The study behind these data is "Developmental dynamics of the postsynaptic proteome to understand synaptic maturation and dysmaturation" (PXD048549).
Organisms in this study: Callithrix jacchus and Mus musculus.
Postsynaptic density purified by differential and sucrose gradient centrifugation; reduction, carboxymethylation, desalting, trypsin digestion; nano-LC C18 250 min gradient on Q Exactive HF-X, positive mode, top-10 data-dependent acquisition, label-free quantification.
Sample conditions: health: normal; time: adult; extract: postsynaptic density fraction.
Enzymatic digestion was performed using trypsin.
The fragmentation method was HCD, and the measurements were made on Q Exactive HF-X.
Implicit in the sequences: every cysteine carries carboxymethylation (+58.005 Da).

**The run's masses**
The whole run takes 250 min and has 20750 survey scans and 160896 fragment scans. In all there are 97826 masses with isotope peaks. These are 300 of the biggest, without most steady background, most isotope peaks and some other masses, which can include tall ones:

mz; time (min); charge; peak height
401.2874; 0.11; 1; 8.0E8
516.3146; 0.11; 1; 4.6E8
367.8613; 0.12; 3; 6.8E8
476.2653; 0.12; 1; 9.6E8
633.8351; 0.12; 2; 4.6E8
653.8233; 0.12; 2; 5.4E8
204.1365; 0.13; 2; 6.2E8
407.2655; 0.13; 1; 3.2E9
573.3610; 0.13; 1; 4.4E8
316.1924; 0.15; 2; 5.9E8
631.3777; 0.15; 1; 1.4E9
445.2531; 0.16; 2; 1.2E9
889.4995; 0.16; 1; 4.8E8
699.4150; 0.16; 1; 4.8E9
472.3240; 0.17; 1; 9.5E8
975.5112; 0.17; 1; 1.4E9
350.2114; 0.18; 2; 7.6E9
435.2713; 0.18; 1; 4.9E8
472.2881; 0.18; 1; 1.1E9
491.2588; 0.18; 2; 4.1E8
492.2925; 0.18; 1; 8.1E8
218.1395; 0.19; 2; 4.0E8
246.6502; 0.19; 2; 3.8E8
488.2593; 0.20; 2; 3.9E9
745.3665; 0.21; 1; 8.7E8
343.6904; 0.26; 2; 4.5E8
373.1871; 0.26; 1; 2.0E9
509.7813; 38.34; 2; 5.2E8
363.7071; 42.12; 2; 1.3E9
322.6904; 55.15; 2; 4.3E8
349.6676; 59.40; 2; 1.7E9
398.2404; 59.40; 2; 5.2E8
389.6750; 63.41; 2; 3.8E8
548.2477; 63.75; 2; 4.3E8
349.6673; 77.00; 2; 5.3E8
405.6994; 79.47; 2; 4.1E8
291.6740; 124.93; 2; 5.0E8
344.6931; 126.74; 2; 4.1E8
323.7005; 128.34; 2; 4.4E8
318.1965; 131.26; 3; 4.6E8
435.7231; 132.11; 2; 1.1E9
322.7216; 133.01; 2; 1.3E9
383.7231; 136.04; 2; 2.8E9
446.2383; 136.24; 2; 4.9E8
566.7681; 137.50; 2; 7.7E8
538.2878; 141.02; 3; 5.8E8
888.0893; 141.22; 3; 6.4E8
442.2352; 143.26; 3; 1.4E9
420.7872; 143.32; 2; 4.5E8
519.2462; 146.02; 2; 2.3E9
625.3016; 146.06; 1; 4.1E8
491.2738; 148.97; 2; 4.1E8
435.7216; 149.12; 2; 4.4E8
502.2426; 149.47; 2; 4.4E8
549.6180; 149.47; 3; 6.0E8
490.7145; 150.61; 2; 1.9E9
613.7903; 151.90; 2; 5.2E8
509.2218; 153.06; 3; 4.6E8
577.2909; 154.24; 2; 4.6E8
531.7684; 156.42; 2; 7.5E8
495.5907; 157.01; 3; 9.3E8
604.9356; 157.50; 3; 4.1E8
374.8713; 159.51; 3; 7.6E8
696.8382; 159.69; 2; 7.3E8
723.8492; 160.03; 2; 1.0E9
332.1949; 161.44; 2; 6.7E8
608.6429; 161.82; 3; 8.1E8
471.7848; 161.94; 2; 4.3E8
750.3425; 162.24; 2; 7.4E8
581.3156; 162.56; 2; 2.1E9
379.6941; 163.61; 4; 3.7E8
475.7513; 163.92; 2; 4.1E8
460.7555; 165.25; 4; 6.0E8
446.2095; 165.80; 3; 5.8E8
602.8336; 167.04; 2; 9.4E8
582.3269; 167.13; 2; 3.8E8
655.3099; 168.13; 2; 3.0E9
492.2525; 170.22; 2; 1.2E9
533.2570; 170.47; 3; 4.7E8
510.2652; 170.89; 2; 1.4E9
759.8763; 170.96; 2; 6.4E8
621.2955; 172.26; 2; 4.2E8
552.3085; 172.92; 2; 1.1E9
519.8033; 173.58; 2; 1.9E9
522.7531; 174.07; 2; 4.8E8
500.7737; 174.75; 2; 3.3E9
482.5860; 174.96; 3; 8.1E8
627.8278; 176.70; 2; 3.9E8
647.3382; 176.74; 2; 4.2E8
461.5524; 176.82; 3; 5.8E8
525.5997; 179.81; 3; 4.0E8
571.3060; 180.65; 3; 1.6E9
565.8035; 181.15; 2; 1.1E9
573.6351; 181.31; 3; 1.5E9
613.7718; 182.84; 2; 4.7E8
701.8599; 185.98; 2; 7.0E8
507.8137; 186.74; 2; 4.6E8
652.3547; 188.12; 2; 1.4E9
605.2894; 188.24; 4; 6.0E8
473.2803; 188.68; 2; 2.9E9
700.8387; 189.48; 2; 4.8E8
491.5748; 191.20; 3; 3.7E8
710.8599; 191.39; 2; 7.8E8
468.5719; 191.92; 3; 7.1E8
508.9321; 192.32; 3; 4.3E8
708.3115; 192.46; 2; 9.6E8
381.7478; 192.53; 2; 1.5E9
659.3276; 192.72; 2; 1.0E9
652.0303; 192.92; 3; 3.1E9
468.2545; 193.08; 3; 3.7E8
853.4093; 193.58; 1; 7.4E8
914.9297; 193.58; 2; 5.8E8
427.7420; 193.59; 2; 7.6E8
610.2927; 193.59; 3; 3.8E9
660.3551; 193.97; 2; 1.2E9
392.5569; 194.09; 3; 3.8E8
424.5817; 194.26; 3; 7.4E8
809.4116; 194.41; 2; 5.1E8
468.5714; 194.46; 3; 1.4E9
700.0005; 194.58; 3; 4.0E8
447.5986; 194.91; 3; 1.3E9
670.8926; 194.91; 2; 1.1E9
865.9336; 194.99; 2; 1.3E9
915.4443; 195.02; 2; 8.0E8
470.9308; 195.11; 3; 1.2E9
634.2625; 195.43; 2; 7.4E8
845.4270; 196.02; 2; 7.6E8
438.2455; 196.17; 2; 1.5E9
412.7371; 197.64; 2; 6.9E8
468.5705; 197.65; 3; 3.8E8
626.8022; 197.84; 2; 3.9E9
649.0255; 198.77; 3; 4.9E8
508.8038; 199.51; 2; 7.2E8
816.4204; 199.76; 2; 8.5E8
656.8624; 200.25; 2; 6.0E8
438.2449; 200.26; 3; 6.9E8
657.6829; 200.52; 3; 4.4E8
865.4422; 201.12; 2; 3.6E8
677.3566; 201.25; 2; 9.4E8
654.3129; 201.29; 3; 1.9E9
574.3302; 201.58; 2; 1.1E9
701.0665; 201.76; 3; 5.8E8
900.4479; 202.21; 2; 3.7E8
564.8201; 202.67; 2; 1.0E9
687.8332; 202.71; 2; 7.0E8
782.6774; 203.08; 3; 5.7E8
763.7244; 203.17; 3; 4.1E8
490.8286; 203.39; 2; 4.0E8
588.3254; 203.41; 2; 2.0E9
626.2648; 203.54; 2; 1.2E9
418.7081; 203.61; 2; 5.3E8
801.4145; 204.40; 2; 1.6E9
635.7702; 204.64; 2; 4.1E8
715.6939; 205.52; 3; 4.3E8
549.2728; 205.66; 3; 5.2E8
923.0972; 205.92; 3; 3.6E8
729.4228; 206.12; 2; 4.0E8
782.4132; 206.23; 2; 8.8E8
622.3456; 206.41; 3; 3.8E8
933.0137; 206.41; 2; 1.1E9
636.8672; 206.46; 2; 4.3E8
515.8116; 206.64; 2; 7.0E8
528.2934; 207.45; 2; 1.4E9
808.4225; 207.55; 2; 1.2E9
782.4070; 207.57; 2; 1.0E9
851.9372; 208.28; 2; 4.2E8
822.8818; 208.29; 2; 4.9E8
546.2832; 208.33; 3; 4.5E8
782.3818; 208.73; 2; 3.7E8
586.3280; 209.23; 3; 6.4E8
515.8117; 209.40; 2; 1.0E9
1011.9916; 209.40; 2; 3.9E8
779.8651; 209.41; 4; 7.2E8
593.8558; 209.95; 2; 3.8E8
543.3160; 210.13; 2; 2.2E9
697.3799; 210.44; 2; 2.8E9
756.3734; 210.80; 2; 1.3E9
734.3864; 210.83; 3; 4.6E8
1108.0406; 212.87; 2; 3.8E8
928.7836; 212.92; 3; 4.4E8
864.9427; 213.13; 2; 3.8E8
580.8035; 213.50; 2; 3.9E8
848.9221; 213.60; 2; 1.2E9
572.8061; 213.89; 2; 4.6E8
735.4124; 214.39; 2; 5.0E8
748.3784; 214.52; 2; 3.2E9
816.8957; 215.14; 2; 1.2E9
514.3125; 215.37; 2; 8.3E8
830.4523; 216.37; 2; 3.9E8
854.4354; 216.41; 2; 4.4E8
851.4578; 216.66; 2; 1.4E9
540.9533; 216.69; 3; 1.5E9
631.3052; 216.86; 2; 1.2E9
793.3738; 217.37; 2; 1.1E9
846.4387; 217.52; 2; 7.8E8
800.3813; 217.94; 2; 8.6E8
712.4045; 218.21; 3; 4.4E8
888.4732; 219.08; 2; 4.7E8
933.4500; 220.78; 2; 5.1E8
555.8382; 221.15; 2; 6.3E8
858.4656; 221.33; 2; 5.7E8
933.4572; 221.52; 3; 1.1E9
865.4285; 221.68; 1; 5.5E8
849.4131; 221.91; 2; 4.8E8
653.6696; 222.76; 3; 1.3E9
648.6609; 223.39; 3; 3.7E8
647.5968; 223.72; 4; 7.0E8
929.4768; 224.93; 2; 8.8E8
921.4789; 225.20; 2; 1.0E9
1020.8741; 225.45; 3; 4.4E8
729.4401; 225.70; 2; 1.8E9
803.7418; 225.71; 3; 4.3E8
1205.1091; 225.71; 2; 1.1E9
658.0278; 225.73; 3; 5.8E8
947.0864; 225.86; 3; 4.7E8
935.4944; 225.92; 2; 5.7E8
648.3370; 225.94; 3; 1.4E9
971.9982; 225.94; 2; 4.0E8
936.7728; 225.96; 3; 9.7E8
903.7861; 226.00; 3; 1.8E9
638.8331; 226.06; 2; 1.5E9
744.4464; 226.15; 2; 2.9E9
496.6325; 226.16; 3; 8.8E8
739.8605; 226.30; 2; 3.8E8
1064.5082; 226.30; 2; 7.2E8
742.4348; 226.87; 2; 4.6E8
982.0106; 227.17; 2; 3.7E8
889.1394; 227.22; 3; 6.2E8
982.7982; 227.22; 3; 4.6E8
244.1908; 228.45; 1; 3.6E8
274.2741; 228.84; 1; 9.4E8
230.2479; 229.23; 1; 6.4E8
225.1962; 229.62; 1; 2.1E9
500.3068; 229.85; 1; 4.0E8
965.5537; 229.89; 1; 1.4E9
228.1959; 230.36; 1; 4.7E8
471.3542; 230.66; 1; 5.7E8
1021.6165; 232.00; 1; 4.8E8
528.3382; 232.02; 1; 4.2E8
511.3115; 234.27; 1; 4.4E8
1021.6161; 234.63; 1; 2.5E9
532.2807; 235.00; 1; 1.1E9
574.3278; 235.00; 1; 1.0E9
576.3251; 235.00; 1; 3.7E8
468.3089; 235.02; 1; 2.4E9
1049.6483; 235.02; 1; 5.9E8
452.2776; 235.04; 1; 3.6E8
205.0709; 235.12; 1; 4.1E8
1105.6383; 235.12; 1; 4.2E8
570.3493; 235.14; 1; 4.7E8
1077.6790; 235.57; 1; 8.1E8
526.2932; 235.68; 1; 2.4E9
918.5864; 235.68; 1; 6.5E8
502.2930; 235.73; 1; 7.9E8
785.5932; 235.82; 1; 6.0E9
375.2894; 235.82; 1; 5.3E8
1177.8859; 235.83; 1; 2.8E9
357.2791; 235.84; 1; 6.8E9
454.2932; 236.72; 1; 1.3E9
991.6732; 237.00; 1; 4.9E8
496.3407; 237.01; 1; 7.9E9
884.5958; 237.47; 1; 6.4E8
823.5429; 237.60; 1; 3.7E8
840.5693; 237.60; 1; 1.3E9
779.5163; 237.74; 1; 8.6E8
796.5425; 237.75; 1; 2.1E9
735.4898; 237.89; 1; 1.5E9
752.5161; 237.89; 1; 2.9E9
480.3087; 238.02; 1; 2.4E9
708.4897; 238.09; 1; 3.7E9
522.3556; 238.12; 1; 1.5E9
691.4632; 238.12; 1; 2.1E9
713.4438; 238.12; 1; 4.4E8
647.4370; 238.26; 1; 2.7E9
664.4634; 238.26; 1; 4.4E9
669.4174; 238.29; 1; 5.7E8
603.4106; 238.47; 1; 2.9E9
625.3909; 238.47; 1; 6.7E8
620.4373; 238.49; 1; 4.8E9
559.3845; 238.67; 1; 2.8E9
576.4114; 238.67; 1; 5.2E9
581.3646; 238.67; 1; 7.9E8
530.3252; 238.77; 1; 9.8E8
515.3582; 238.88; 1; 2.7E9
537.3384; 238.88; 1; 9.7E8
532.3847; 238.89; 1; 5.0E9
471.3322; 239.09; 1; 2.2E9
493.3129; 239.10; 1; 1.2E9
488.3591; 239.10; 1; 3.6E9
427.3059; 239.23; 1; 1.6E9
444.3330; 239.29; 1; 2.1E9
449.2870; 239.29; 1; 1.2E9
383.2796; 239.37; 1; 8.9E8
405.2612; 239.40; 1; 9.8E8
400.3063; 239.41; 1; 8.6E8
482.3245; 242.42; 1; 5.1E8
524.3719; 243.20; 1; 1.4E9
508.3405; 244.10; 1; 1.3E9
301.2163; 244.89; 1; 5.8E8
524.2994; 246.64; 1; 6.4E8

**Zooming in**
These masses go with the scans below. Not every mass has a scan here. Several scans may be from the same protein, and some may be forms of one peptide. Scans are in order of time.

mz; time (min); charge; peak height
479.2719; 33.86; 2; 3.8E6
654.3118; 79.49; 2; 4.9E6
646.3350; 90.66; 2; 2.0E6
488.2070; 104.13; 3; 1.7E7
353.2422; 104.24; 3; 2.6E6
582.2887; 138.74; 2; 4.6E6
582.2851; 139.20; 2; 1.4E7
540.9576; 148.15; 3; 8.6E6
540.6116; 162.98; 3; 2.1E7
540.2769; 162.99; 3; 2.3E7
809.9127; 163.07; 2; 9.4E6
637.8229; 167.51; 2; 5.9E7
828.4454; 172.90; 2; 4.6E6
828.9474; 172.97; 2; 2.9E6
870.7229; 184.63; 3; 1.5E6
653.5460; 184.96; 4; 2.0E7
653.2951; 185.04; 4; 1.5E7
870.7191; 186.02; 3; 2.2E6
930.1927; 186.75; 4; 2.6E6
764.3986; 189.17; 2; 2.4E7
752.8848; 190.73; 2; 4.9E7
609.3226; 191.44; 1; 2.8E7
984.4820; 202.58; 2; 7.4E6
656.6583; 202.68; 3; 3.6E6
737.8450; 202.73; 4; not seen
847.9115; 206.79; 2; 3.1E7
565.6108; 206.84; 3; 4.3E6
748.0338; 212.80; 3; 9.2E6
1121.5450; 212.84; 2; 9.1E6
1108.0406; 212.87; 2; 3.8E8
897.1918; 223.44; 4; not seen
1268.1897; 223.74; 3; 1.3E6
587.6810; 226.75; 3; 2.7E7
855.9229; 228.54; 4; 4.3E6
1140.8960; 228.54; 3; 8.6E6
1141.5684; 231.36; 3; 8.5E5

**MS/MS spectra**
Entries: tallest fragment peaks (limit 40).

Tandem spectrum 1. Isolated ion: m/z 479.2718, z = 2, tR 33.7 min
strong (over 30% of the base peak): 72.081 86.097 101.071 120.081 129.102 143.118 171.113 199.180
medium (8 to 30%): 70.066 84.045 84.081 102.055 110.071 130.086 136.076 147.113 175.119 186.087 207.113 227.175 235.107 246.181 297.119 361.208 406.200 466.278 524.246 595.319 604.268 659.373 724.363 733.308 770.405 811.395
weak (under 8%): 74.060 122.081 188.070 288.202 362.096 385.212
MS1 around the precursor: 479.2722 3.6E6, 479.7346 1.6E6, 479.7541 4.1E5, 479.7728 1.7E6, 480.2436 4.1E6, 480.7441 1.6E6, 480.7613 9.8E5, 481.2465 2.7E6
ID: AVQGQIDVK - 99%
Source protein: Microtubule-associated protein (MAP2, U3CWC0)
Matched peaks: imm(V) at 72.081, imm(Q-NH3) at 84.045, imm(K-NH3) at 84.081, imm(L/I) at 86.097, imm(Q) at 101.071, y1-H2O+ at 129.102, y1-NH3+ at 130.086, a2+ at 143.118, y1+ at 147.113, b2+ at 171.113, QG internal at 186.087, y2+ at 246.181, y3+ at 361.208, y7-H2O++ at 385.212, y6+ at 659.373, y7-NH3+ at 770.405

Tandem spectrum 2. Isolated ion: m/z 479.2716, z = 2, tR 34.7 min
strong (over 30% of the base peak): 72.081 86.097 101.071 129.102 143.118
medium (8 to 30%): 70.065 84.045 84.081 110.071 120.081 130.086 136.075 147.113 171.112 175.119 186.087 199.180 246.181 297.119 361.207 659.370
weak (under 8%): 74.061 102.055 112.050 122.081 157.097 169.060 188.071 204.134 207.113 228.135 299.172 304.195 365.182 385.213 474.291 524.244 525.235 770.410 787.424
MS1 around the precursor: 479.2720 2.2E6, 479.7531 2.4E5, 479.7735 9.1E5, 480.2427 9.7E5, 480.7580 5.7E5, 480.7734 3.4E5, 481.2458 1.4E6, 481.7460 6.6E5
Same precursor as scan 1. Recurring here: that scan's b2+, y1+, y2+, y3+ and y6+.
ID: AVQGQIDVK - 99%
Source protein: Microtubule-associated protein (MAP2, U3CWC0)
Matched peaks: imm(V) at 72.081, imm(Q-NH3) at 84.045, imm(K-NH3) at 84.081, imm(L/I) at 86.097, imm(Q) at 101.071, y1-H2O+ at 129.102, y1-NH3+ at 130.086, a2+ at 143.118, y1+ at 147.113, b2+ at 171.112, QG internal at 186.087, VQ internal at 228.135, y2+ at 246.181, b3+ at 299.172, y3+ at 361.207, y7-H2O++ at 385.213, y4+ at 474.291, y6+ at 659.370, y7-NH3+ at 770.410, y7+ at 787.424

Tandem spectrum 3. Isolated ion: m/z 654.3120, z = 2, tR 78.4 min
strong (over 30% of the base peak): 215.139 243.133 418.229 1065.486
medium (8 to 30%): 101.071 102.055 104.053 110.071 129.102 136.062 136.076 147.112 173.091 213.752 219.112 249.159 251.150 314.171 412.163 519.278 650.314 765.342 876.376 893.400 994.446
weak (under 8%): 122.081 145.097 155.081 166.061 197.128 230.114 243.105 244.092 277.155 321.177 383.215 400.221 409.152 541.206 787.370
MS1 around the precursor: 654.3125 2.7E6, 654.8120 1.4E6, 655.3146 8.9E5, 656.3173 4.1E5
ID: LEATQDMTPSSK - 99%
Source protein: Microtubule-associated protein (MAP2, U3CWC0)
Matched peaks: imm(Q) at 101.071, imm(E) at 102.055, imm(M) at 104.053, y1-H2O+ at 129.102, AT-CO internal at 145.097, y1+ at 147.112, AT-H2O internal at 155.081, AT internal at 173.091, a2+ at 215.139, TQ internal at 230.114, b2+ at 243.133, QD internal at 244.092, b3+ at 314.171, y3+ at 321.177, y4-H2O+ at 400.221, y4+ at 418.229, y5+ at 519.278, y6+ at 650.314, y7+ at 765.342, y8-NH3+ at 876.376, y8+ at 893.400, y9+ at 994.446, y10+ at 1065.486

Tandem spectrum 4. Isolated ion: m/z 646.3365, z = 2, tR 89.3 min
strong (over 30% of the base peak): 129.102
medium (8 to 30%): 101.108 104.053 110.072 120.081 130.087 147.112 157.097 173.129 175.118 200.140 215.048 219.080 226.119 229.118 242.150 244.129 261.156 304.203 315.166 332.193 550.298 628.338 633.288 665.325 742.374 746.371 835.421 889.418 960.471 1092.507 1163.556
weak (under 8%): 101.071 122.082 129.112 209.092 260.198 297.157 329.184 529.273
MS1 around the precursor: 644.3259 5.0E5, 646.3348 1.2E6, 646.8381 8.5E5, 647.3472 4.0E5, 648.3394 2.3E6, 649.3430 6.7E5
ID: KAEQGLDFAANK - 99%
Source protein: Microtubule-associated protein (MAP2, U3CWC0)
Matched peaks: imm(Q) at 101.071, a1+ at 101.108, imm(F) at 120.081, y1-H2O+ at 129.102, y1-NH3+ at 130.087, y1+ at 147.112, b2+ at 200.140, y2-NH3+ at 244.129, y2+ at 261.156, y3-NH3+ at 315.166, b3+ at 329.184, y3+ at 332.193, y5+ at 550.298, y6+ at 665.325, b7+ at 742.374, y8+ at 835.421, b9+ at 960.471, y11+ at 1163.556

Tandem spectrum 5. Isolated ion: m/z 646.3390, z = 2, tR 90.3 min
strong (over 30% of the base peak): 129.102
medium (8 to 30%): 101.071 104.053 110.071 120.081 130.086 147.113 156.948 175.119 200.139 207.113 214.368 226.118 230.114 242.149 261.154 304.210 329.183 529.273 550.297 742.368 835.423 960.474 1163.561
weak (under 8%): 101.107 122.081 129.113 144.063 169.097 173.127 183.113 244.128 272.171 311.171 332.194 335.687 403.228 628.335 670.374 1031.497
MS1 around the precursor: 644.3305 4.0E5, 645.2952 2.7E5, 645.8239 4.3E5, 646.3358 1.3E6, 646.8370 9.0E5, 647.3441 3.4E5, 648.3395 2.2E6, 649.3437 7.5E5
The same precursor as scan 4. Shared peaks include scan 4's b7+, b9+, y1+, y2+, y3+, y5+, y8+ and y11+.
ID: KAEQGLDFAANK - 99%
Source protein: Microtubule-associated protein (MAP2, U3CWC0)
Matched peaks: imm(Q) at 101.071, a1+ at 101.107, imm(F) at 120.081, y1-H2O+ at 129.102, y1-NH3+ at 130.086, y1+ at 147.113, b2-NH3+ at 183.113, b2+ at 200.139, y2-NH3+ at 244.128, y2+ at 261.154, b3-H2O+ at 311.171, b3+ at 329.183, y3+ at 332.194, y4+ at 403.228, y5+ at 550.297, b7+ at 742.368, y8+ at 835.423, b9+ at 960.474, b10+ at 1031.497, y11+ at 1163.561

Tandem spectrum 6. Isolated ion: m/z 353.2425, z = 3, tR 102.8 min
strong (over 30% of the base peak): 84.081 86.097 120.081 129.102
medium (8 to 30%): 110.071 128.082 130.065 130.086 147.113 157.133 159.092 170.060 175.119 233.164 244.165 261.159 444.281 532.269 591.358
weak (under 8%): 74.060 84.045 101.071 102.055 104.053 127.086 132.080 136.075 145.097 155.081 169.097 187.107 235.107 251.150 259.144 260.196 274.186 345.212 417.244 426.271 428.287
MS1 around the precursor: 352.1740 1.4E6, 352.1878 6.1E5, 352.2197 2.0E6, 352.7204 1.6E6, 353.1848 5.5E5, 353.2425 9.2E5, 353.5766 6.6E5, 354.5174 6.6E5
ID: KFILKPAIK - 90%
Source protein: Microtubule-associated protein (MAP2, U3CWC0)
Matched peaks: y1++ at 74.060, imm(K-NH3) at 84.081, imm(L/I) at 86.097, imm(F) at 120.081, y1-H2O+ at 129.102, y1-NH3+ at 130.086, y1+ at 147.113, b2-NH3+ at 259.144, y2+ at 260.196, y4+ at 428.287

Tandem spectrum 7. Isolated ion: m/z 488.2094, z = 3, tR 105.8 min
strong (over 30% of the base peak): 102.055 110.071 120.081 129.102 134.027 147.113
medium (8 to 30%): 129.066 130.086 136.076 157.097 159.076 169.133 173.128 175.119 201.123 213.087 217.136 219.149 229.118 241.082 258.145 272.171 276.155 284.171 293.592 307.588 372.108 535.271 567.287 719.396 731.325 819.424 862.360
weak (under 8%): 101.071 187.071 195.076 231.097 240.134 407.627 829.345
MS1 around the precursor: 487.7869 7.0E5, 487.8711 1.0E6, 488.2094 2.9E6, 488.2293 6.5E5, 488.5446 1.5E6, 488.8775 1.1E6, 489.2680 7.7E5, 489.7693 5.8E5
ID: EEFVETCPGEHK - 90%
Source protein: Microtubule-associated protein (MAP2, U3CWC0)
Matched peaks: a1+ at 102.055, imm(H) at 110.071, imm(F) at 120.081, y1-H2O+ at 129.102, y1-NH3+ at 130.086, y1+ at 147.113, a2+ at 231.097, b2-H2O+ at 241.082, y2+ at 284.171, y5+ at 567.287, y7+ at 829.345

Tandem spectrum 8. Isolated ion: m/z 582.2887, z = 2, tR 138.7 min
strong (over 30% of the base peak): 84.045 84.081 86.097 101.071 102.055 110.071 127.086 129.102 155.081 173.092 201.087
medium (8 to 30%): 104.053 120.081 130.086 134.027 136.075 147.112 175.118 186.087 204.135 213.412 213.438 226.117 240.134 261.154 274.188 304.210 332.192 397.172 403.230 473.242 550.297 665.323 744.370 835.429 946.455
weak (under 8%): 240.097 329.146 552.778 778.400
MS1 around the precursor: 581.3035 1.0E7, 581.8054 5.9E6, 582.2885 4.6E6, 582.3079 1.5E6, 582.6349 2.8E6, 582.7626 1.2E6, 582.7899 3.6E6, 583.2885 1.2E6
Compared with scan 4, this peptide measures about 128.10 Da lighter. The peaks in common include that scan's y1+, y2+, y3+, y5+, y6+ and y8+. Shifted by that mass: that scan's b3+ to 201.087 (b2+ here).
ID: AEQGLDFAANK - 99%
Source protein: Microtubule-associated protein (MAP2, U3CWC0)
Matched peaks: imm(E-H2O) at 84.045, imm(K-NH3) at 84.081, imm(L/I) at 86.097, imm(Q) at 101.071, imm(E) at 102.055, imm(F) at 120.081, y1-H2O+ at 129.102, y1-NH3+ at 130.086, y1+ at 147.112, a2+ at 173.092, QG internal at 186.087, b2+ at 201.087, y2+ at 261.154, b3+ at 329.146, y3+ at 332.192, y4+ at 403.230, y9-H2O++ at 473.242, y5+ at 550.297, y6+ at 665.323, y7+ at 778.400, y8+ at 835.429, y9-NH3+ at 946.455

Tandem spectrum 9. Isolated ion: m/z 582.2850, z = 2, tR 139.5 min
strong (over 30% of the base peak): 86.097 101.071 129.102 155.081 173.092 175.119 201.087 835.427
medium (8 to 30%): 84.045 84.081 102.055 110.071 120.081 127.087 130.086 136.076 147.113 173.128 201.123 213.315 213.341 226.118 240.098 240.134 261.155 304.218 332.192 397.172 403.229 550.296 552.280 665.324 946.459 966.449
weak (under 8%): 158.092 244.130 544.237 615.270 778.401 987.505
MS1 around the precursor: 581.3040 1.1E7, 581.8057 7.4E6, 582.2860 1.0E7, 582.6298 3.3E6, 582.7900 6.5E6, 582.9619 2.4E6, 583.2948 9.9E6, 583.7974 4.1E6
Same precursor as scan 8. Recurring here: that scan's y1+, y2+, y3+, y4+, y5+, y6+, y7+ and y8+.
ID: AEQGLDFAANK - 90%
Source protein: Microtubule-associated protein (MAP2, U3CWC0)
Matched peaks: imm(E-H2O) at 84.045, imm(K-NH3) at 84.081, imm(L/I) at 86.097, imm(Q) at 101.071, imm(E) at 102.055, imm(F) at 120.081, y1-H2O+ at 129.102, y1-NH3+ at 130.086, y1+ at 147.113, a2+ at 173.092, b2+ at 201.087, y2-NH3+ at 244.130, y2+ at 261.155, y3+ at 332.192, y4+ at 403.229, y5+ at 550.296, y6+ at 665.324, y7+ at 778.401, y8+ at 835.427, y9-NH3+ at 946.459

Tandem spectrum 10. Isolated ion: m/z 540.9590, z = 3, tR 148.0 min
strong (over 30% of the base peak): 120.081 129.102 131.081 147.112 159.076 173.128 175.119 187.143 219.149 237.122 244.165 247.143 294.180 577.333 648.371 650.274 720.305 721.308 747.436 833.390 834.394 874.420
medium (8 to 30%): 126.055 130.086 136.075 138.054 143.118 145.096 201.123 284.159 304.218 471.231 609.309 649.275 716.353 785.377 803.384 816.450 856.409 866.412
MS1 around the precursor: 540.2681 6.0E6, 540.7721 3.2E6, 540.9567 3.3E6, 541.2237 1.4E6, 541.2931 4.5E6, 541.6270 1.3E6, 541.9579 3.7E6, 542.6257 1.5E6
ID: KTTAAGGESAVAPSVFK - 90%
Source protein: Microtubule-associated protein (MAP2, U3CWC0)
Matched peaks: imm(F) at 120.081, y1-H2O+ at 129.102, y1-NH3+ at 130.086, y1+ at 147.112, PSV internal at 284.159, y2+ at 294.180, y5+ at 577.333, y6+ at 648.371, b8+ at 716.353, y7+ at 747.436, b9-H2O+ at 785.377, b9+ at 803.384, b10-H2O+ at 856.409, b10+ at 874.420

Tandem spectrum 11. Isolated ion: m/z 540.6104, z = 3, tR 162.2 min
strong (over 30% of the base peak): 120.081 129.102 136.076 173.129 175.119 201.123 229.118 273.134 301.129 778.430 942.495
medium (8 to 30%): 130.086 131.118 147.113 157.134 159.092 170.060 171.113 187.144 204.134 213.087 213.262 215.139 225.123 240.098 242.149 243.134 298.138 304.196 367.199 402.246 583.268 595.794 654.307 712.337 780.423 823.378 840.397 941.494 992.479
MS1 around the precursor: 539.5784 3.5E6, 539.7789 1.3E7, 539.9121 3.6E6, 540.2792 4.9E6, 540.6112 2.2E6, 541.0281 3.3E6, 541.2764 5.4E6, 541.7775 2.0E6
ID: DLSIPTDASSEKVEK selected as M+1 - 80%; none of these - 20%
Source protein: Microtubule-associated protein (MAP2, U3CWC0), if the peptide is right
Matched peaks: y1-H2O+ at 129.102, y1-NH3+ at 130.086, y1+ at 147.113, a2+ at 201.123, b2+ at 229.118, b3-H2O+ at 298.138, y11++ at 595.794, y9+ at 992.479

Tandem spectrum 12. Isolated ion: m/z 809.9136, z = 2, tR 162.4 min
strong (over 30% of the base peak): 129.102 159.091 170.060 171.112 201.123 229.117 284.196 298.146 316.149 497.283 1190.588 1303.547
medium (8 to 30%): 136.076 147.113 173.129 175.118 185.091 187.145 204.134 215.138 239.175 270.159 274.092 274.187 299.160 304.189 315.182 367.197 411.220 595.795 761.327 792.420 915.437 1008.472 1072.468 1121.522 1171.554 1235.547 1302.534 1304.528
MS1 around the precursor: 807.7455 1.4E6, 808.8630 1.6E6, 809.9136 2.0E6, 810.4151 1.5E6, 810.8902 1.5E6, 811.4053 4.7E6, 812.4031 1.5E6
ID: DLSIPTDASSEKVEK - 90%
Source protein: Microtubule-associated protein (MAP2, U3CWC0)
Matched peaks: y1-H2O+ at 129.102, y1+ at 147.113, a2+ at 201.123, b2+ at 229.117, b3+ at 316.149, b4-H2O+ at 411.220, y11++ at 595.795, y11+ at 1190.588

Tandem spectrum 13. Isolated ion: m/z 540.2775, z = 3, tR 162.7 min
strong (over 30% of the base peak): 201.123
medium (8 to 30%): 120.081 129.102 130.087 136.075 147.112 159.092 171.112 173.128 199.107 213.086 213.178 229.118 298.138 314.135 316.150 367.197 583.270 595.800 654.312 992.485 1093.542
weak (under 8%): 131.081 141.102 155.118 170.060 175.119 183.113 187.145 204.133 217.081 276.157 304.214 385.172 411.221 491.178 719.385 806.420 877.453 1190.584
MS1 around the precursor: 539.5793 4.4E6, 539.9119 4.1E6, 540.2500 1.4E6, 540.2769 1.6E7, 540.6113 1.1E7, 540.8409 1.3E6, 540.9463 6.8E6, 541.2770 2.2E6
Same neutral mass as scan 12, in a different charge state and at about the same time. The peaks in common include that scan's b2+, b3+, y1+, y11+ and y11++.
ID: DLSIPTDASSEKVEK - 99%
Source protein: Microtubule-associated protein (MAP2, U3CWC0)
Matched peaks: y1-H2O+ at 129.102, y1-NH3+ at 130.087, y1+ at 147.112, PT-CO internal at 171.112, PT internal at 199.107, a2+ at 201.123, TD internal at 217.081, b2+ at 229.118, y2+ at 276.157, b3-H2O+ at 298.138, PTD internal at 314.135, b3+ at 316.150, PTDA internal at 385.172, b4-H2O+ at 411.221, y11++ at 595.800, y6+ at 719.385, y7+ at 806.420, y8+ at 877.453, y9+ at 992.485, y10+ at 1093.542, y11+ at 1190.584

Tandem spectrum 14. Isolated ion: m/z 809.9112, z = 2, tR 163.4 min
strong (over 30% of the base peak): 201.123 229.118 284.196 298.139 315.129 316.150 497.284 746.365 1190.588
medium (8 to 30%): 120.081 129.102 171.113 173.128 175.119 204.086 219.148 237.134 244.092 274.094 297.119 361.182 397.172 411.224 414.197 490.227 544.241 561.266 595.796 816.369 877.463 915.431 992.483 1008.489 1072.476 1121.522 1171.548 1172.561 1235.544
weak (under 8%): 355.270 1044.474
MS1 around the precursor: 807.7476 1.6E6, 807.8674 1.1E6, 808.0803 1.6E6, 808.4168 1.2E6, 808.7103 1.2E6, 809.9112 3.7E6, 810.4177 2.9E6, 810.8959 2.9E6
Same neutral mass as scan 13, at another charge. The peaks in common include that scan's b2+, b3+, y8+, y9+, y11+ and y11++.
ID: DLSIPTDASSEKVEK - 90%
Source protein: Microtubule-associated protein (MAP2, U3CWC0)
Matched peaks: y1-H2O+ at 129.102, a2+ at 201.123, b2+ at 229.118, b3-H2O+ at 298.139, b3+ at 316.150, b4-H2O+ at 411.224, y11++ at 595.796, y8+ at 877.463, y9+ at 992.483, y11+ at 1190.588

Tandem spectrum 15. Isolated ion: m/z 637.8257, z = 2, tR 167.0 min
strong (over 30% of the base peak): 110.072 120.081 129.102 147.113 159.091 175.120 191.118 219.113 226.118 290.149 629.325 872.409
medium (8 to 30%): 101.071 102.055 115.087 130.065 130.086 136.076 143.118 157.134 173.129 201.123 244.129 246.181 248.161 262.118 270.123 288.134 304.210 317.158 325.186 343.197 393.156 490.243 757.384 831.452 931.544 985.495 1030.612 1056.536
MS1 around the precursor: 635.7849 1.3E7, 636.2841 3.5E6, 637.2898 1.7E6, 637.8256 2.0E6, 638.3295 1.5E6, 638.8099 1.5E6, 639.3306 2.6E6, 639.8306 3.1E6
ID: FAALDQPEVER - 99%
Source protein: Microtubule-associated protein (MAP2, U3CWC0)
Matched peaks: imm(Q) at 101.071, imm(E) at 102.055, imm(F) at 120.081, y1+ at 175.120, a2+ at 191.118, b2+ at 219.113, b3+ at 290.149, y5+ at 629.325, y6+ at 757.384, b8+ at 872.409, y8+ at 985.495, y9+ at 1056.536

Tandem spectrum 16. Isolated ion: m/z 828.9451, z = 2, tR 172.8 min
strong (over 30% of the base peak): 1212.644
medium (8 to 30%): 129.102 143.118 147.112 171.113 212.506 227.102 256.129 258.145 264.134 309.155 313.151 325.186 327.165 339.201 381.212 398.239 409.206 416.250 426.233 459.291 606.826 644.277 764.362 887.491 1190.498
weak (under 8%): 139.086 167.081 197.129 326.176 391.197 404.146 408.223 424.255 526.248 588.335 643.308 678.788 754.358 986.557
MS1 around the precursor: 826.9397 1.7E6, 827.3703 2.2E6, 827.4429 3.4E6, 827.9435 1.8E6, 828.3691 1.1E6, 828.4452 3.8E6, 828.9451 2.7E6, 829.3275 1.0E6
ID: GLSSVPEVAEVEPSKK selected as M+1 - 99%
Source protein: Microtubule-associated protein (MAP2, U3CWC0)
Matched peaks: y1-H2O+ at 129.102, a2+ at 143.118, y1+ at 147.112, b2+ at 171.113, VP internal at 197.129, PE internal at 227.102, b3+ at 258.145, b4-H2O+ at 327.165, b5-H2O+ at 426.233, y4+ at 459.291, PEVAE internal at 526.248, y5+ at 588.335, y11++ at 606.826, y9+ at 986.557, y11+ at 1212.644

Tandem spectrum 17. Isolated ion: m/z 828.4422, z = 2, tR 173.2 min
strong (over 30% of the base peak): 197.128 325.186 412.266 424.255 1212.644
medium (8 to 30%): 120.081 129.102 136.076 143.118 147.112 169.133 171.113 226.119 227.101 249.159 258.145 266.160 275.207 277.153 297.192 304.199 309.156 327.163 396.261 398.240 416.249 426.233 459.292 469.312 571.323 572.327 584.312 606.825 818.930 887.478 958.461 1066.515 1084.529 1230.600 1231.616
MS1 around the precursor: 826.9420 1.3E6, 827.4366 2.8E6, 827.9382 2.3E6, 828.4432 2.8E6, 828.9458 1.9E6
ID: GLSSVPEVAEVEPSKK - 90%
Source protein: Microtubule-associated protein (MAP2, U3CWC0)
Matched peaks: y1-H2O+ at 129.102, a2+ at 143.118, y1+ at 147.112, b2+ at 171.113, b3+ at 258.145, y2+ at 275.207, b4-H2O+ at 327.163, b5-H2O+ at 426.233, y4+ at 459.292, y11++ at 606.825, y8+ at 887.478, y11+ at 1212.644

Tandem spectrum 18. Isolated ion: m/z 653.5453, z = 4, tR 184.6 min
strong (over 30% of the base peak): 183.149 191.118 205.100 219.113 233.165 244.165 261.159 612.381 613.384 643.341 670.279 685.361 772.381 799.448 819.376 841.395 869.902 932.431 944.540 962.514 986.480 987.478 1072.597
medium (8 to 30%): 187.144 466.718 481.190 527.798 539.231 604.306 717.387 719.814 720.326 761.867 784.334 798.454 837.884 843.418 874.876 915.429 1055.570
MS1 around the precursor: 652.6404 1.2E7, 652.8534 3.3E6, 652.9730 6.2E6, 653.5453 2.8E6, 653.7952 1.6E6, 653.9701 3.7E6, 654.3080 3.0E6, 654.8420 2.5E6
ID: RPSPHDEEEFDVEEAAEAQAEPK selected as M+1 - 90%
Source protein: Microtubule-associated protein (MAP2, U3CWC0)
Matched peaks: y2+ at 244.165, b9++ at 539.231, y6+ at 643.341, b11++ at 670.279, b12++ at 719.814, y7+ at 772.381, b13++ at 784.334, b7+ at 819.376, y8+ at 843.418

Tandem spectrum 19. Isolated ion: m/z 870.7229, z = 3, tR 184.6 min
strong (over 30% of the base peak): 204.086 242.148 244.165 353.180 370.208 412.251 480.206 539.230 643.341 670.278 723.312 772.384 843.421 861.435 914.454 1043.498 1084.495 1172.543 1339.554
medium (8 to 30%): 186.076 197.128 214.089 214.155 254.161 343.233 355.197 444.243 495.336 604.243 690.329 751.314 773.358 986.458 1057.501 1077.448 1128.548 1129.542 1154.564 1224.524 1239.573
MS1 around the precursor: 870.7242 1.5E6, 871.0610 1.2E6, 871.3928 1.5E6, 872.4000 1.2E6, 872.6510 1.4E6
ID: RPSPHDEEEFDVEEAAEAQAEPK - 99%
Source protein: Microtubule-associated protein (MAP2, U3CWC0)
Matched peaks: y2+ at 244.165, b2+ at 254.161, y3-H2O+ at 355.197, y4+ at 444.243, b9++ at 539.230, y6+ at 643.341, b11++ at 670.278, b6+ at 690.329, y7+ at 772.384, y8+ at 843.421, y9+ at 914.454, y10+ at 1043.498, b9+ at 1077.448, y11+ at 1172.543, b10+ at 1224.524, b11+ at 1339.554

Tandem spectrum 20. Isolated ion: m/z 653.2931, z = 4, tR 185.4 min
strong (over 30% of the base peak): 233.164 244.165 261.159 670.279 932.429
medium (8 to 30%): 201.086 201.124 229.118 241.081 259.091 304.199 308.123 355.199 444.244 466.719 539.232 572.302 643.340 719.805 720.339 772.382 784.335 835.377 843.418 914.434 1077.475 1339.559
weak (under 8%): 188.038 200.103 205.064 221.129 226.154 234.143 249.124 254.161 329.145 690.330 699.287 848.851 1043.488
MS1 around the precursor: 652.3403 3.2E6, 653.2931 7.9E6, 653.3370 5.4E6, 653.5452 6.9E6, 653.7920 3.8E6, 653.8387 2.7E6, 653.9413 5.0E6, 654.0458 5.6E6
Same neutral mass as scan 19, in a different charge state. Recurring here: that scan's b11+, b11++, y2+, y4+, y6+, y7+, y8+ and y10+.
ID: RPSPHDEEEFDVEEAAEAQAEPK - 99%
Source protein: Microtubule-associated protein (MAP2, U3CWC0)
Matched peaks: y2-H2O+ at 226.154, y2+ at 244.165, b2+ at 254.161, EAQ internal at 329.145, y3-H2O+ at 355.199, y4+ at 444.244, b9++ at 539.232, y5+ at 572.302, y6+ at 643.340, b11++ at 670.279, b6+ at 690.330, y7+ at 772.382, b13++ at 784.335, y8+ at 843.418, b14++ at 848.851, y10+ at 1043.488, b11+ at 1339.559

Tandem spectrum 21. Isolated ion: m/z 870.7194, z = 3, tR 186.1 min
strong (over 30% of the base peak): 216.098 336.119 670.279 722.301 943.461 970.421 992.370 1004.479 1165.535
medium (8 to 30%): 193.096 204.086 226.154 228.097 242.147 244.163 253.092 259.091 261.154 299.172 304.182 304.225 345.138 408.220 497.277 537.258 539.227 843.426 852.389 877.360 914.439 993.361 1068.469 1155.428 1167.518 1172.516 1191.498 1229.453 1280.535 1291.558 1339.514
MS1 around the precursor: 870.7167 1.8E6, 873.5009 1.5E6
The same neutral mass as scan 20, in a different charge state. The peaks in common include scan 20's b9++, b11++, y2+ and y8+.
ID: RPSPHDEEEFDVEEAAEAQAEPK - 60%; none of these - 40%
Source protein: Microtubule-associated protein (MAP2, U3CWC0), if the peptide is right
Matched peaks: y2-H2O+ at 226.154, y2+ at 244.163, b9++ at 539.227, b11++ at 670.279, y8+ at 843.426

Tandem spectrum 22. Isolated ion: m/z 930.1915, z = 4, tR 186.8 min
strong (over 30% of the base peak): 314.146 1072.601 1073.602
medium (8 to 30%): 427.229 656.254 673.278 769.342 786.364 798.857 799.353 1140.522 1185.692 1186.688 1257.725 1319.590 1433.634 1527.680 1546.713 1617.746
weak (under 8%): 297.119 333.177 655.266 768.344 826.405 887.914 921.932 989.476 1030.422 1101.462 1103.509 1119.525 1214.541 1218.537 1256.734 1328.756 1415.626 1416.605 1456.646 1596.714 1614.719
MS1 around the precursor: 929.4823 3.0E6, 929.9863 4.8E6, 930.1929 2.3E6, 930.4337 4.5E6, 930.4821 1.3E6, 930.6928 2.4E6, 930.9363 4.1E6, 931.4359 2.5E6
ID: VAKPDLVHQEAVDKEESYESSGEHESLTM[+15.9949]ESLK - 60%; none of these - 40%
Source protein: Microtubule-associated protein (MAP2, U3CWC0), if the peptide is right
Matched peaks: b20-NH3++ at 1119.525, y30+++ at 1140.522, y11+ at 1319.590

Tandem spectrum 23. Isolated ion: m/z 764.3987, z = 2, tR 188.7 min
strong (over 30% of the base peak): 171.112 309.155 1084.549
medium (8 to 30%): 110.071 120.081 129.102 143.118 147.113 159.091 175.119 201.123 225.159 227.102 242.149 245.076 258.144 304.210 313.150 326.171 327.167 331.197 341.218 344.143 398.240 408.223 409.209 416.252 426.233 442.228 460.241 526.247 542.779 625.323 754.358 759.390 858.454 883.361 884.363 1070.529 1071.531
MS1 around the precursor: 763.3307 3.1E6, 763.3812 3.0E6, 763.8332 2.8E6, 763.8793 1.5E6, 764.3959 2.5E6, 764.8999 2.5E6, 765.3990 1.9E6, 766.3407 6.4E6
Compared with scan 17, the neutral mass is about 128.09 Da lighter. Shared peaks include scan 17's b2+, b3+ and y1+. Moved by the same mass, divided by the ion's charge: scan 17's y4+ to 331.197 (y3+ here), y8+ to 759.390 (y7+ here), y11+ to 1084.549 (y10+ here), y11++ to 542.779 (y10++ here).
ID: GLSSVPEVAEVEPSK - 99%
Source protein: Microtubule-associated protein (MAP2, U3CWC0)
Matched peaks: y1-H2O+ at 129.102, a2+ at 143.118, y1+ at 147.113, b2+ at 171.112, LS internal at 201.123, PE internal at 227.102, b3+ at 258.144, VPE internal at 326.171, b4-H2O+ at 327.167, y3+ at 331.197, b5-H2O+ at 426.233, y4-H2O+ at 442.228, y4+ at 460.241, PEVAE internal at 526.247, y10++ at 542.779, y7+ at 759.390, y8+ at 858.454, y10+ at 1084.549

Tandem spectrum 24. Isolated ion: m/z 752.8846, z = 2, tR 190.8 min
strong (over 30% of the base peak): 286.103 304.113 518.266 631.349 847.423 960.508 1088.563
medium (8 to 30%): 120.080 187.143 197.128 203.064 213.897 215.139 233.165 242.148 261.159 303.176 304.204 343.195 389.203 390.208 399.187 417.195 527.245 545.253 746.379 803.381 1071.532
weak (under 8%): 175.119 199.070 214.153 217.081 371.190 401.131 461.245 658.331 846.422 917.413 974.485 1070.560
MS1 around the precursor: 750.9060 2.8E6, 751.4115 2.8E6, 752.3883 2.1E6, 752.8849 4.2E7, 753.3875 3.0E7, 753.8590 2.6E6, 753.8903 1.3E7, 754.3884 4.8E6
ID: SDTLQITDLGASGAR - 99%
Source protein: Microtubule-associated protein (MAP2, U3CWC0)
Matched peaks: y1+ at 175.119, TL-CO internal at 187.143, TL-H2O internal at 197.128, DT-H2O internal at 199.070, b2+ at 203.064, LQ-CO internal at 214.153, TL internal at 215.139, DT internal at 217.081, LQ internal at 242.148, b3-H2O+ at 286.103, y3+ at 303.176, b3+ at 304.113, TLQ internal at 343.195, a4+ at 389.203, y4+ at 390.208, b4-H2O+ at 399.187, b4+ at 417.195, y5+ at 461.245, y6+ at 518.266, b5-H2O+ at 527.245, b5+ at 545.253, y7+ at 631.349, b6+ at 658.331, y8+ at 746.379, y9+ at 847.423, y10+ at 960.508, y11-H2O+ at 1070.560, y11-NH3+ at 1071.532, y11+ at 1088.563

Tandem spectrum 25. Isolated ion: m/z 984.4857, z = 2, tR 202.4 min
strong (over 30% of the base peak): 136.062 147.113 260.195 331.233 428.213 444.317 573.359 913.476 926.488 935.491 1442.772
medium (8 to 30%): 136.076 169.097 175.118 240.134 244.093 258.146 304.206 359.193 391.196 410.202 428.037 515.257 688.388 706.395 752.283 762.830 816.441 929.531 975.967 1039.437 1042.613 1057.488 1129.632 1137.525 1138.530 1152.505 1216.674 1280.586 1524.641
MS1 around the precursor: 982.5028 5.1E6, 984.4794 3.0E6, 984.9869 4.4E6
ID: KETS[+79.9663]PESSLIQDEIAIK - 98%
Source protein: Microtubule-associated protein (MAP2, U3CWC0)
Matched peaks: y1+ at 147.113, b2-H2O+ at 240.134, QD internal at 244.093, b2+ at 258.146, y2+ at 260.195, y3+ at 331.233, b3+ at 359.193, b4-H3PO4+ at 428.213, y4+ at 444.317, y5+ at 573.359, y6+ at 688.388, b6+ at 752.283, b13++ at 762.830, y7+ at 816.441, y8+ at 929.531, precursor-H3PO4++ at 935.491, precursor-NH3++ at 975.967, b9+ at 1039.437, y9+ at 1042.613, y10+ at 1129.632, b10+ at 1152.505, y11+ at 1216.674, b11+ at 1280.586, y13+ at 1442.772, b13+ at 1524.641

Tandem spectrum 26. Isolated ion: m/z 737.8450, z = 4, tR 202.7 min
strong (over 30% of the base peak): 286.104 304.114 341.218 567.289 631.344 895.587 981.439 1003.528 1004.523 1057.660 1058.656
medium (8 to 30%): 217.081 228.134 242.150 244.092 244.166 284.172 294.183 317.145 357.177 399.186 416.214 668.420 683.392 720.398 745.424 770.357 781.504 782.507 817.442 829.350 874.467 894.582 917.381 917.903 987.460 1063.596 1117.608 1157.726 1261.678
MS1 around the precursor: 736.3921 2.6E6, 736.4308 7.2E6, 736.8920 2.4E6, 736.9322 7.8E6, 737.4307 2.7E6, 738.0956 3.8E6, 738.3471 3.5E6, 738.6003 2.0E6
Relative to scan 7, this peptide measures about 1485.74 Da heavier. Recurring here: scan 7's y2+, y5+ and y7+.
ID: SDTLQITDLGASGAREEFVETCPGEHK - 60%; none of these - 40%
Source protein: Microtubule-associated protein (MAP2, U3CWC0), if the peptide is right
Matched peaks: LGA internal at 242.150, y2+ at 284.172, b3-H2O+ at 286.104, b3+ at 304.114, DLGA internal at 357.177, b4-H2O+ at 399.186, y5+ at 567.289, y7+ at 829.350, y18++ at 981.439

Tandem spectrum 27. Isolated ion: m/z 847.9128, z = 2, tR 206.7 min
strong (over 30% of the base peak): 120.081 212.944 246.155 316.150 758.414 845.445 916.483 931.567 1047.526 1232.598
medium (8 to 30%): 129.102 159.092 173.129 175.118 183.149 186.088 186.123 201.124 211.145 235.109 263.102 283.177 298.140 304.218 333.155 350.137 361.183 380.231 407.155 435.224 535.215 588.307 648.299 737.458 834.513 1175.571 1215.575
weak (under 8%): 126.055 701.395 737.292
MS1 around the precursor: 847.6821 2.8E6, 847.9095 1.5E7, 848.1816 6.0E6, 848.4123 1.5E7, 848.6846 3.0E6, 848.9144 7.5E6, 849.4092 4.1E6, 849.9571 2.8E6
ID: ISDFGQMASGLNIDAR - 99%
Source protein: Microtubule-associated protein (MAP2, U3CWC0)
Matched peaks: imm(F) at 120.081, a2+ at 173.129, y1+ at 175.118, GQ internal at 186.088, b2+ at 201.124, DF-CO internal at 235.109, y2+ at 246.155, DF internal at 263.102, b3-H2O+ at 298.140, b3+ at 316.150, FGQ internal at 333.155, SDF internal at 350.137, y3+ at 361.183, SDFG internal at 407.155, y5+ at 588.307, b6+ at 648.299, y6+ at 701.395, y7+ at 758.414, y8+ at 845.445, y9+ at 916.483, y10+ at 1047.526, y11+ at 1175.571, y12-NH3+ at 1215.575, y12+ at 1232.598

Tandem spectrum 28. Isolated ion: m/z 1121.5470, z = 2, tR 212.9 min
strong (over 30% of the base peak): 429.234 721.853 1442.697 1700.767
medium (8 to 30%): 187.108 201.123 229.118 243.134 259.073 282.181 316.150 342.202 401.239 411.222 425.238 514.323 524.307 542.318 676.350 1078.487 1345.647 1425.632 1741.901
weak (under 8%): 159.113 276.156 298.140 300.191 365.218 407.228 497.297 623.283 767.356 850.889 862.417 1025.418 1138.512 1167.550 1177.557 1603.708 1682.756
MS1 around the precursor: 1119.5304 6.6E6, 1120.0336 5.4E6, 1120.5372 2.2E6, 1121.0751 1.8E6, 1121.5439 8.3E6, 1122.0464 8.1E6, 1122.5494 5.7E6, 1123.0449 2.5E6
ID: LSVEIPCPPAVSEADLATDEK - 99%
Source protein: Microtubule-associated protein (MAP2, U3CWC0)
Matched peaks: SV-CO internal at 159.113, SV internal at 187.108, b2+ at 201.123, VE internal at 229.118, EI internal at 243.134, PC internal at 259.073, y2+ at 276.156, b3-H2O+ at 282.181, SVE-H2O internal at 298.140, b3+ at 300.191, SVE internal at 316.150, VEI internal at 342.202, PPAV internal at 365.218, a4+ at 401.239, b4-H2O+ at 411.222, b4+ at 429.234, a5+ at 514.323, b5-H2O+ at 524.307, b5+ at 542.318, PCPPAV internal at 623.283, y6+ at 676.350, y14++ at 721.853, y16++ at 850.889, y8+ at 862.417, y10+ at 1078.487, y11+ at 1177.557, y13+ at 1345.647, y14+ at 1442.697, y15+ at 1603.708, y16-H2O+ at 1682.756, y16+ at 1700.767

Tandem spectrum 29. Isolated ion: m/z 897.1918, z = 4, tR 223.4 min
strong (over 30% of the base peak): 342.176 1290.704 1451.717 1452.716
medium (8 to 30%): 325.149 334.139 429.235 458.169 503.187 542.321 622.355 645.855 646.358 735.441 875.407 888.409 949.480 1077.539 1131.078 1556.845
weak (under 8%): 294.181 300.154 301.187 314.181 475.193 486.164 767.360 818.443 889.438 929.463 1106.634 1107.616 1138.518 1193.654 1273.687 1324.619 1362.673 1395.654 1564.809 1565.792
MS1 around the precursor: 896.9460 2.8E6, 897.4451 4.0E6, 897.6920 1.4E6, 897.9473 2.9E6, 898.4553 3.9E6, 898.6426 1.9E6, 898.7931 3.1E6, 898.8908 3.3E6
ID: LSVEIPCPPAVSEADLATDEKADVQMEFIQGPK - 90%
Source protein: Microtubule-associated protein (MAP2, U3CWC0)
Matched peaks: y3+ at 301.187, b4+ at 429.235, b5+ at 542.321, y7+ at 818.443, y26+++ at 929.463, y8+ at 949.480, y9+ at 1077.539, y12+ at 1362.673, b14+ at 1451.717, b14+ isotope at 1452.716
Likely interfering peptide: NNLCPSGSNIITNLFK/2 at m/z 896.95, with y2+ at 294.181, b3+ at 342.176, y5+ at 622.355, y6+ at 735.441, y11+ at 1193.654, y12+ at 1290.704, y14+ at 1564.809

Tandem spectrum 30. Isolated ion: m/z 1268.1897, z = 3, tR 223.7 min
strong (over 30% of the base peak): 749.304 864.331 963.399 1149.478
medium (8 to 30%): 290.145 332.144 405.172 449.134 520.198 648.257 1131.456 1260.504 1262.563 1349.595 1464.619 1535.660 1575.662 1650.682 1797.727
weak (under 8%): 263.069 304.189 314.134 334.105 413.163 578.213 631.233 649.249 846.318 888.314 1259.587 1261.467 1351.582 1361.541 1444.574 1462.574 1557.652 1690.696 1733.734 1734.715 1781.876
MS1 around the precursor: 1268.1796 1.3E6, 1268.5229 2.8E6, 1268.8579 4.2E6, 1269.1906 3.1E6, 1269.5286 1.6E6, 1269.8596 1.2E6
ID: TETYDDYKDETTIDDSIM[+15.9949]DADSLWVDTQDDDR - 99%
Source protein: Microtubule-associated protein (MAP2, U3CWC0)
Matched peaks: M[+15.9949]D internal at 263.069, y2+ at 290.145, b3-H2O+ at 314.134, b3+ at 332.144, M[+15.9949]DA internal at 334.105, y3+ at 405.172, M[+15.9949]DAD internal at 449.134, y4+ at 520.198, y5-NH3+ at 631.233, y5+ at 648.257, y6+ at 749.304, y7-H2O+ at 846.318, y7+ at 864.331, y8+ at 963.399, b9+ at 1131.456, y9+ at 1149.478, y10+ at 1262.563, y11+ at 1349.595, b11+ at 1361.541, b12-H2O+ at 1444.574, b12+ at 1462.574, y12+ at 1464.619, y13+ at 1535.660, b13-H2O+ at 1557.652, b13+ at 1575.662, y14+ at 1650.682, b14+ at 1690.696, y15+ at 1797.727

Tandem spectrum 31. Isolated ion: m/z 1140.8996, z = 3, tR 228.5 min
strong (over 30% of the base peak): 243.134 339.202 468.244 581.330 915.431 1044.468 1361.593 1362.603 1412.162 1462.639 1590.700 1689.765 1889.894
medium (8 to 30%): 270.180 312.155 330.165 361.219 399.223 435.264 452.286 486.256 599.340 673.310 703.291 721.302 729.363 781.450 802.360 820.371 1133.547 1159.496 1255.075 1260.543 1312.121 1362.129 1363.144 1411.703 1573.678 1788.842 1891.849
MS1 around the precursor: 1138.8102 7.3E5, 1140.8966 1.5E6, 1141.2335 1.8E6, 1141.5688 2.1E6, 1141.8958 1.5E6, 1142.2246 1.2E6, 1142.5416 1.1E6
ID: GVIESIVTIEDDFITVVQTTTDEGESGSHSVR - 90%
Source protein: Microtubule-associated protein (MAP2, U3CWC0)
Matched peaks: IE internal at 243.134, b3+ at 270.180, IES-H2O internal at 312.155, IES internal at 330.165, y3+ at 361.219, b4+ at 399.223, b5-H2O+ at 468.244, b5+ at 486.256, b6-H2O+ at 581.330, b6+ at 599.340, y7+ at 729.363, b8-H2O+ at 781.450, y9+ at 915.431, y10+ at 1044.468, y11+ at 1159.496, y23++ at 1255.075, y12+ at 1260.543, y13+ at 1361.593, y25++ at 1362.129, y13+ isotope at 1362.603, y14+ at 1462.639, y15-NH3+ at 1573.678, y15+ at 1590.700, y16+ at 1689.765, y17+ at 1788.842, y18+ at 1889.894

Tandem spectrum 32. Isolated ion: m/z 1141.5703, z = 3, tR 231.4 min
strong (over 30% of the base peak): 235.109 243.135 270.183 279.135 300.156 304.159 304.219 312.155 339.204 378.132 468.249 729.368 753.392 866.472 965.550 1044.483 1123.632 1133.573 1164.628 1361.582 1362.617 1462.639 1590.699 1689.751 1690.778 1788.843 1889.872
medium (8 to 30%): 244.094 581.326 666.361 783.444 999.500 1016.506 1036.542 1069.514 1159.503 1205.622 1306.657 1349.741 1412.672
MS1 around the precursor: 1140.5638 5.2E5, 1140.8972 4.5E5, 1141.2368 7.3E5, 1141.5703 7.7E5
ID: GVIESIVTIEDDFITVVQTTTDEGESGSHSVR selected as M+2 - 90%
Source protein: Microtubule-associated protein (MAP2, U3CWC0)
Matched peaks: b3+ at 270.183, DDF internal at 378.132, b5-H2O+ at 468.249, b6-H2O+ at 581.326, y7+ at 729.368, y10+ at 1044.483, y11+ at 1159.503, y13+ at 1361.582, y14+ at 1462.639, y15+ at 1590.699, y16+ at 1689.751, y17+ at 1788.843, y18+ at 1889.872

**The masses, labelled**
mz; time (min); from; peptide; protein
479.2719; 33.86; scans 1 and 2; AVQGQIDVK; MAP2
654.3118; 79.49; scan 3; LEATQDMTPSSK; MAP2
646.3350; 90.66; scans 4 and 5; KAEQGLDFAANK; MAP2
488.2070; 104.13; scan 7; EEFVETCPGEHK; MAP2
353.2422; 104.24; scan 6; KFILKPAIK; MAP2
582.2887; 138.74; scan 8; AEQGLDFAANK; MAP2
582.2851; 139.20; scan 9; AEQGLDFAANK; MAP2
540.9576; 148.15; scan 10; KTTAAGGESAVAPSVFK; MAP2
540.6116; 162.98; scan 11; DLSIPTDASSEKVEK selected as M+1 (uncertain); MAP2, if the peptide is right
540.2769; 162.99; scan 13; DLSIPTDASSEKVEK; MAP2
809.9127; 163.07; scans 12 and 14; DLSIPTDASSEKVEK; MAP2
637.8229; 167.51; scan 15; FAALDQPEVER; MAP2
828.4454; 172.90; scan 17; GLSSVPEVAEVEPSKK; MAP2
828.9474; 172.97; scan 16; GLSSVPEVAEVEPSKK selected as M+1; MAP2
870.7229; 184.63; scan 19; RPSPHDEEEFDVEEAAEAQAEPK; MAP2
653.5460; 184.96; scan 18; RPSPHDEEEFDVEEAAEAQAEPK selected as M+1; MAP2
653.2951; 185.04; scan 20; RPSPHDEEEFDVEEAAEAQAEPK; MAP2
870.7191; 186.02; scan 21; RPSPHDEEEFDVEEAAEAQAEPK (uncertain); MAP2, if the peptide is right
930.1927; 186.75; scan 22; VAKPDLVHQEAVDKEESYESSGEHESLTM[+15.9949]ESLK (uncertain); MAP2, if the peptide is right
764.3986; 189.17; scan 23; GLSSVPEVAEVEPSK; MAP2
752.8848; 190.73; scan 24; SDTLQITDLGASGAR; MAP2
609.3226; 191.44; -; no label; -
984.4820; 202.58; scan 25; KETS[+79.9663]PESSLIQDEIAIK; MAP2
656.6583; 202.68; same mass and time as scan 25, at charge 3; KETS[+79.9663]PESSLIQDEIAIK; MAP2
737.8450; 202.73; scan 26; SDTLQITDLGASGAREEFVETCPGEHK (uncertain); MAP2, if the peptide is right
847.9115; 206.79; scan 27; ISDFGQMASGLNIDAR; MAP2
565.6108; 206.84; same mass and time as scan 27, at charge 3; ISDFGQMASGLNIDAR; MAP2
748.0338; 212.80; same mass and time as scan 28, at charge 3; LSVEIPCPPAVSEADLATDEK; MAP2
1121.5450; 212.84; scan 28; LSVEIPCPPAVSEADLATDEK; MAP2
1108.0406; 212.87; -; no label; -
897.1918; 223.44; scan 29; LSVEIPCPPAVSEADLATDEKADVQMEFIQGPK; MAP2
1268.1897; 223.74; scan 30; TETYDDYKDETTIDDSIM[+15.9949]DADSLWVDTQDDDR; MAP2
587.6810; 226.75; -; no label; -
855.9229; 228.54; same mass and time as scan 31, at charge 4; GVIESIVTIEDDFITVVQTTTDEGESGSHSVR; MAP2
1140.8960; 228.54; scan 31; GVIESIVTIEDDFITVVQTTTDEGESGSHSVR; MAP2
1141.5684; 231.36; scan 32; GVIESIVTIEDDFITVVQTTTDEGESGSHSVR selected as M+2; MAP2

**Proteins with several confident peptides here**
- Scans 1, 2, 3, 4, 5, 6, 7, 8, 9, 10, 12, 13, 14, 15, 16, 17, 18, 19, 20, 23, 24, 25, 27, 28, 29, 30, 31 and 32: 19 peptides of Microtubule-associated protein (MAP2, U3CWC0). These scans cover residues 1002-1068, 1075-1086, 1155-1204, 1255-1347, 1369-1400, 1487-1495 and 1508-1524 of its 1830 residues. Scans 11, 21, 22 and 26 may belong here too.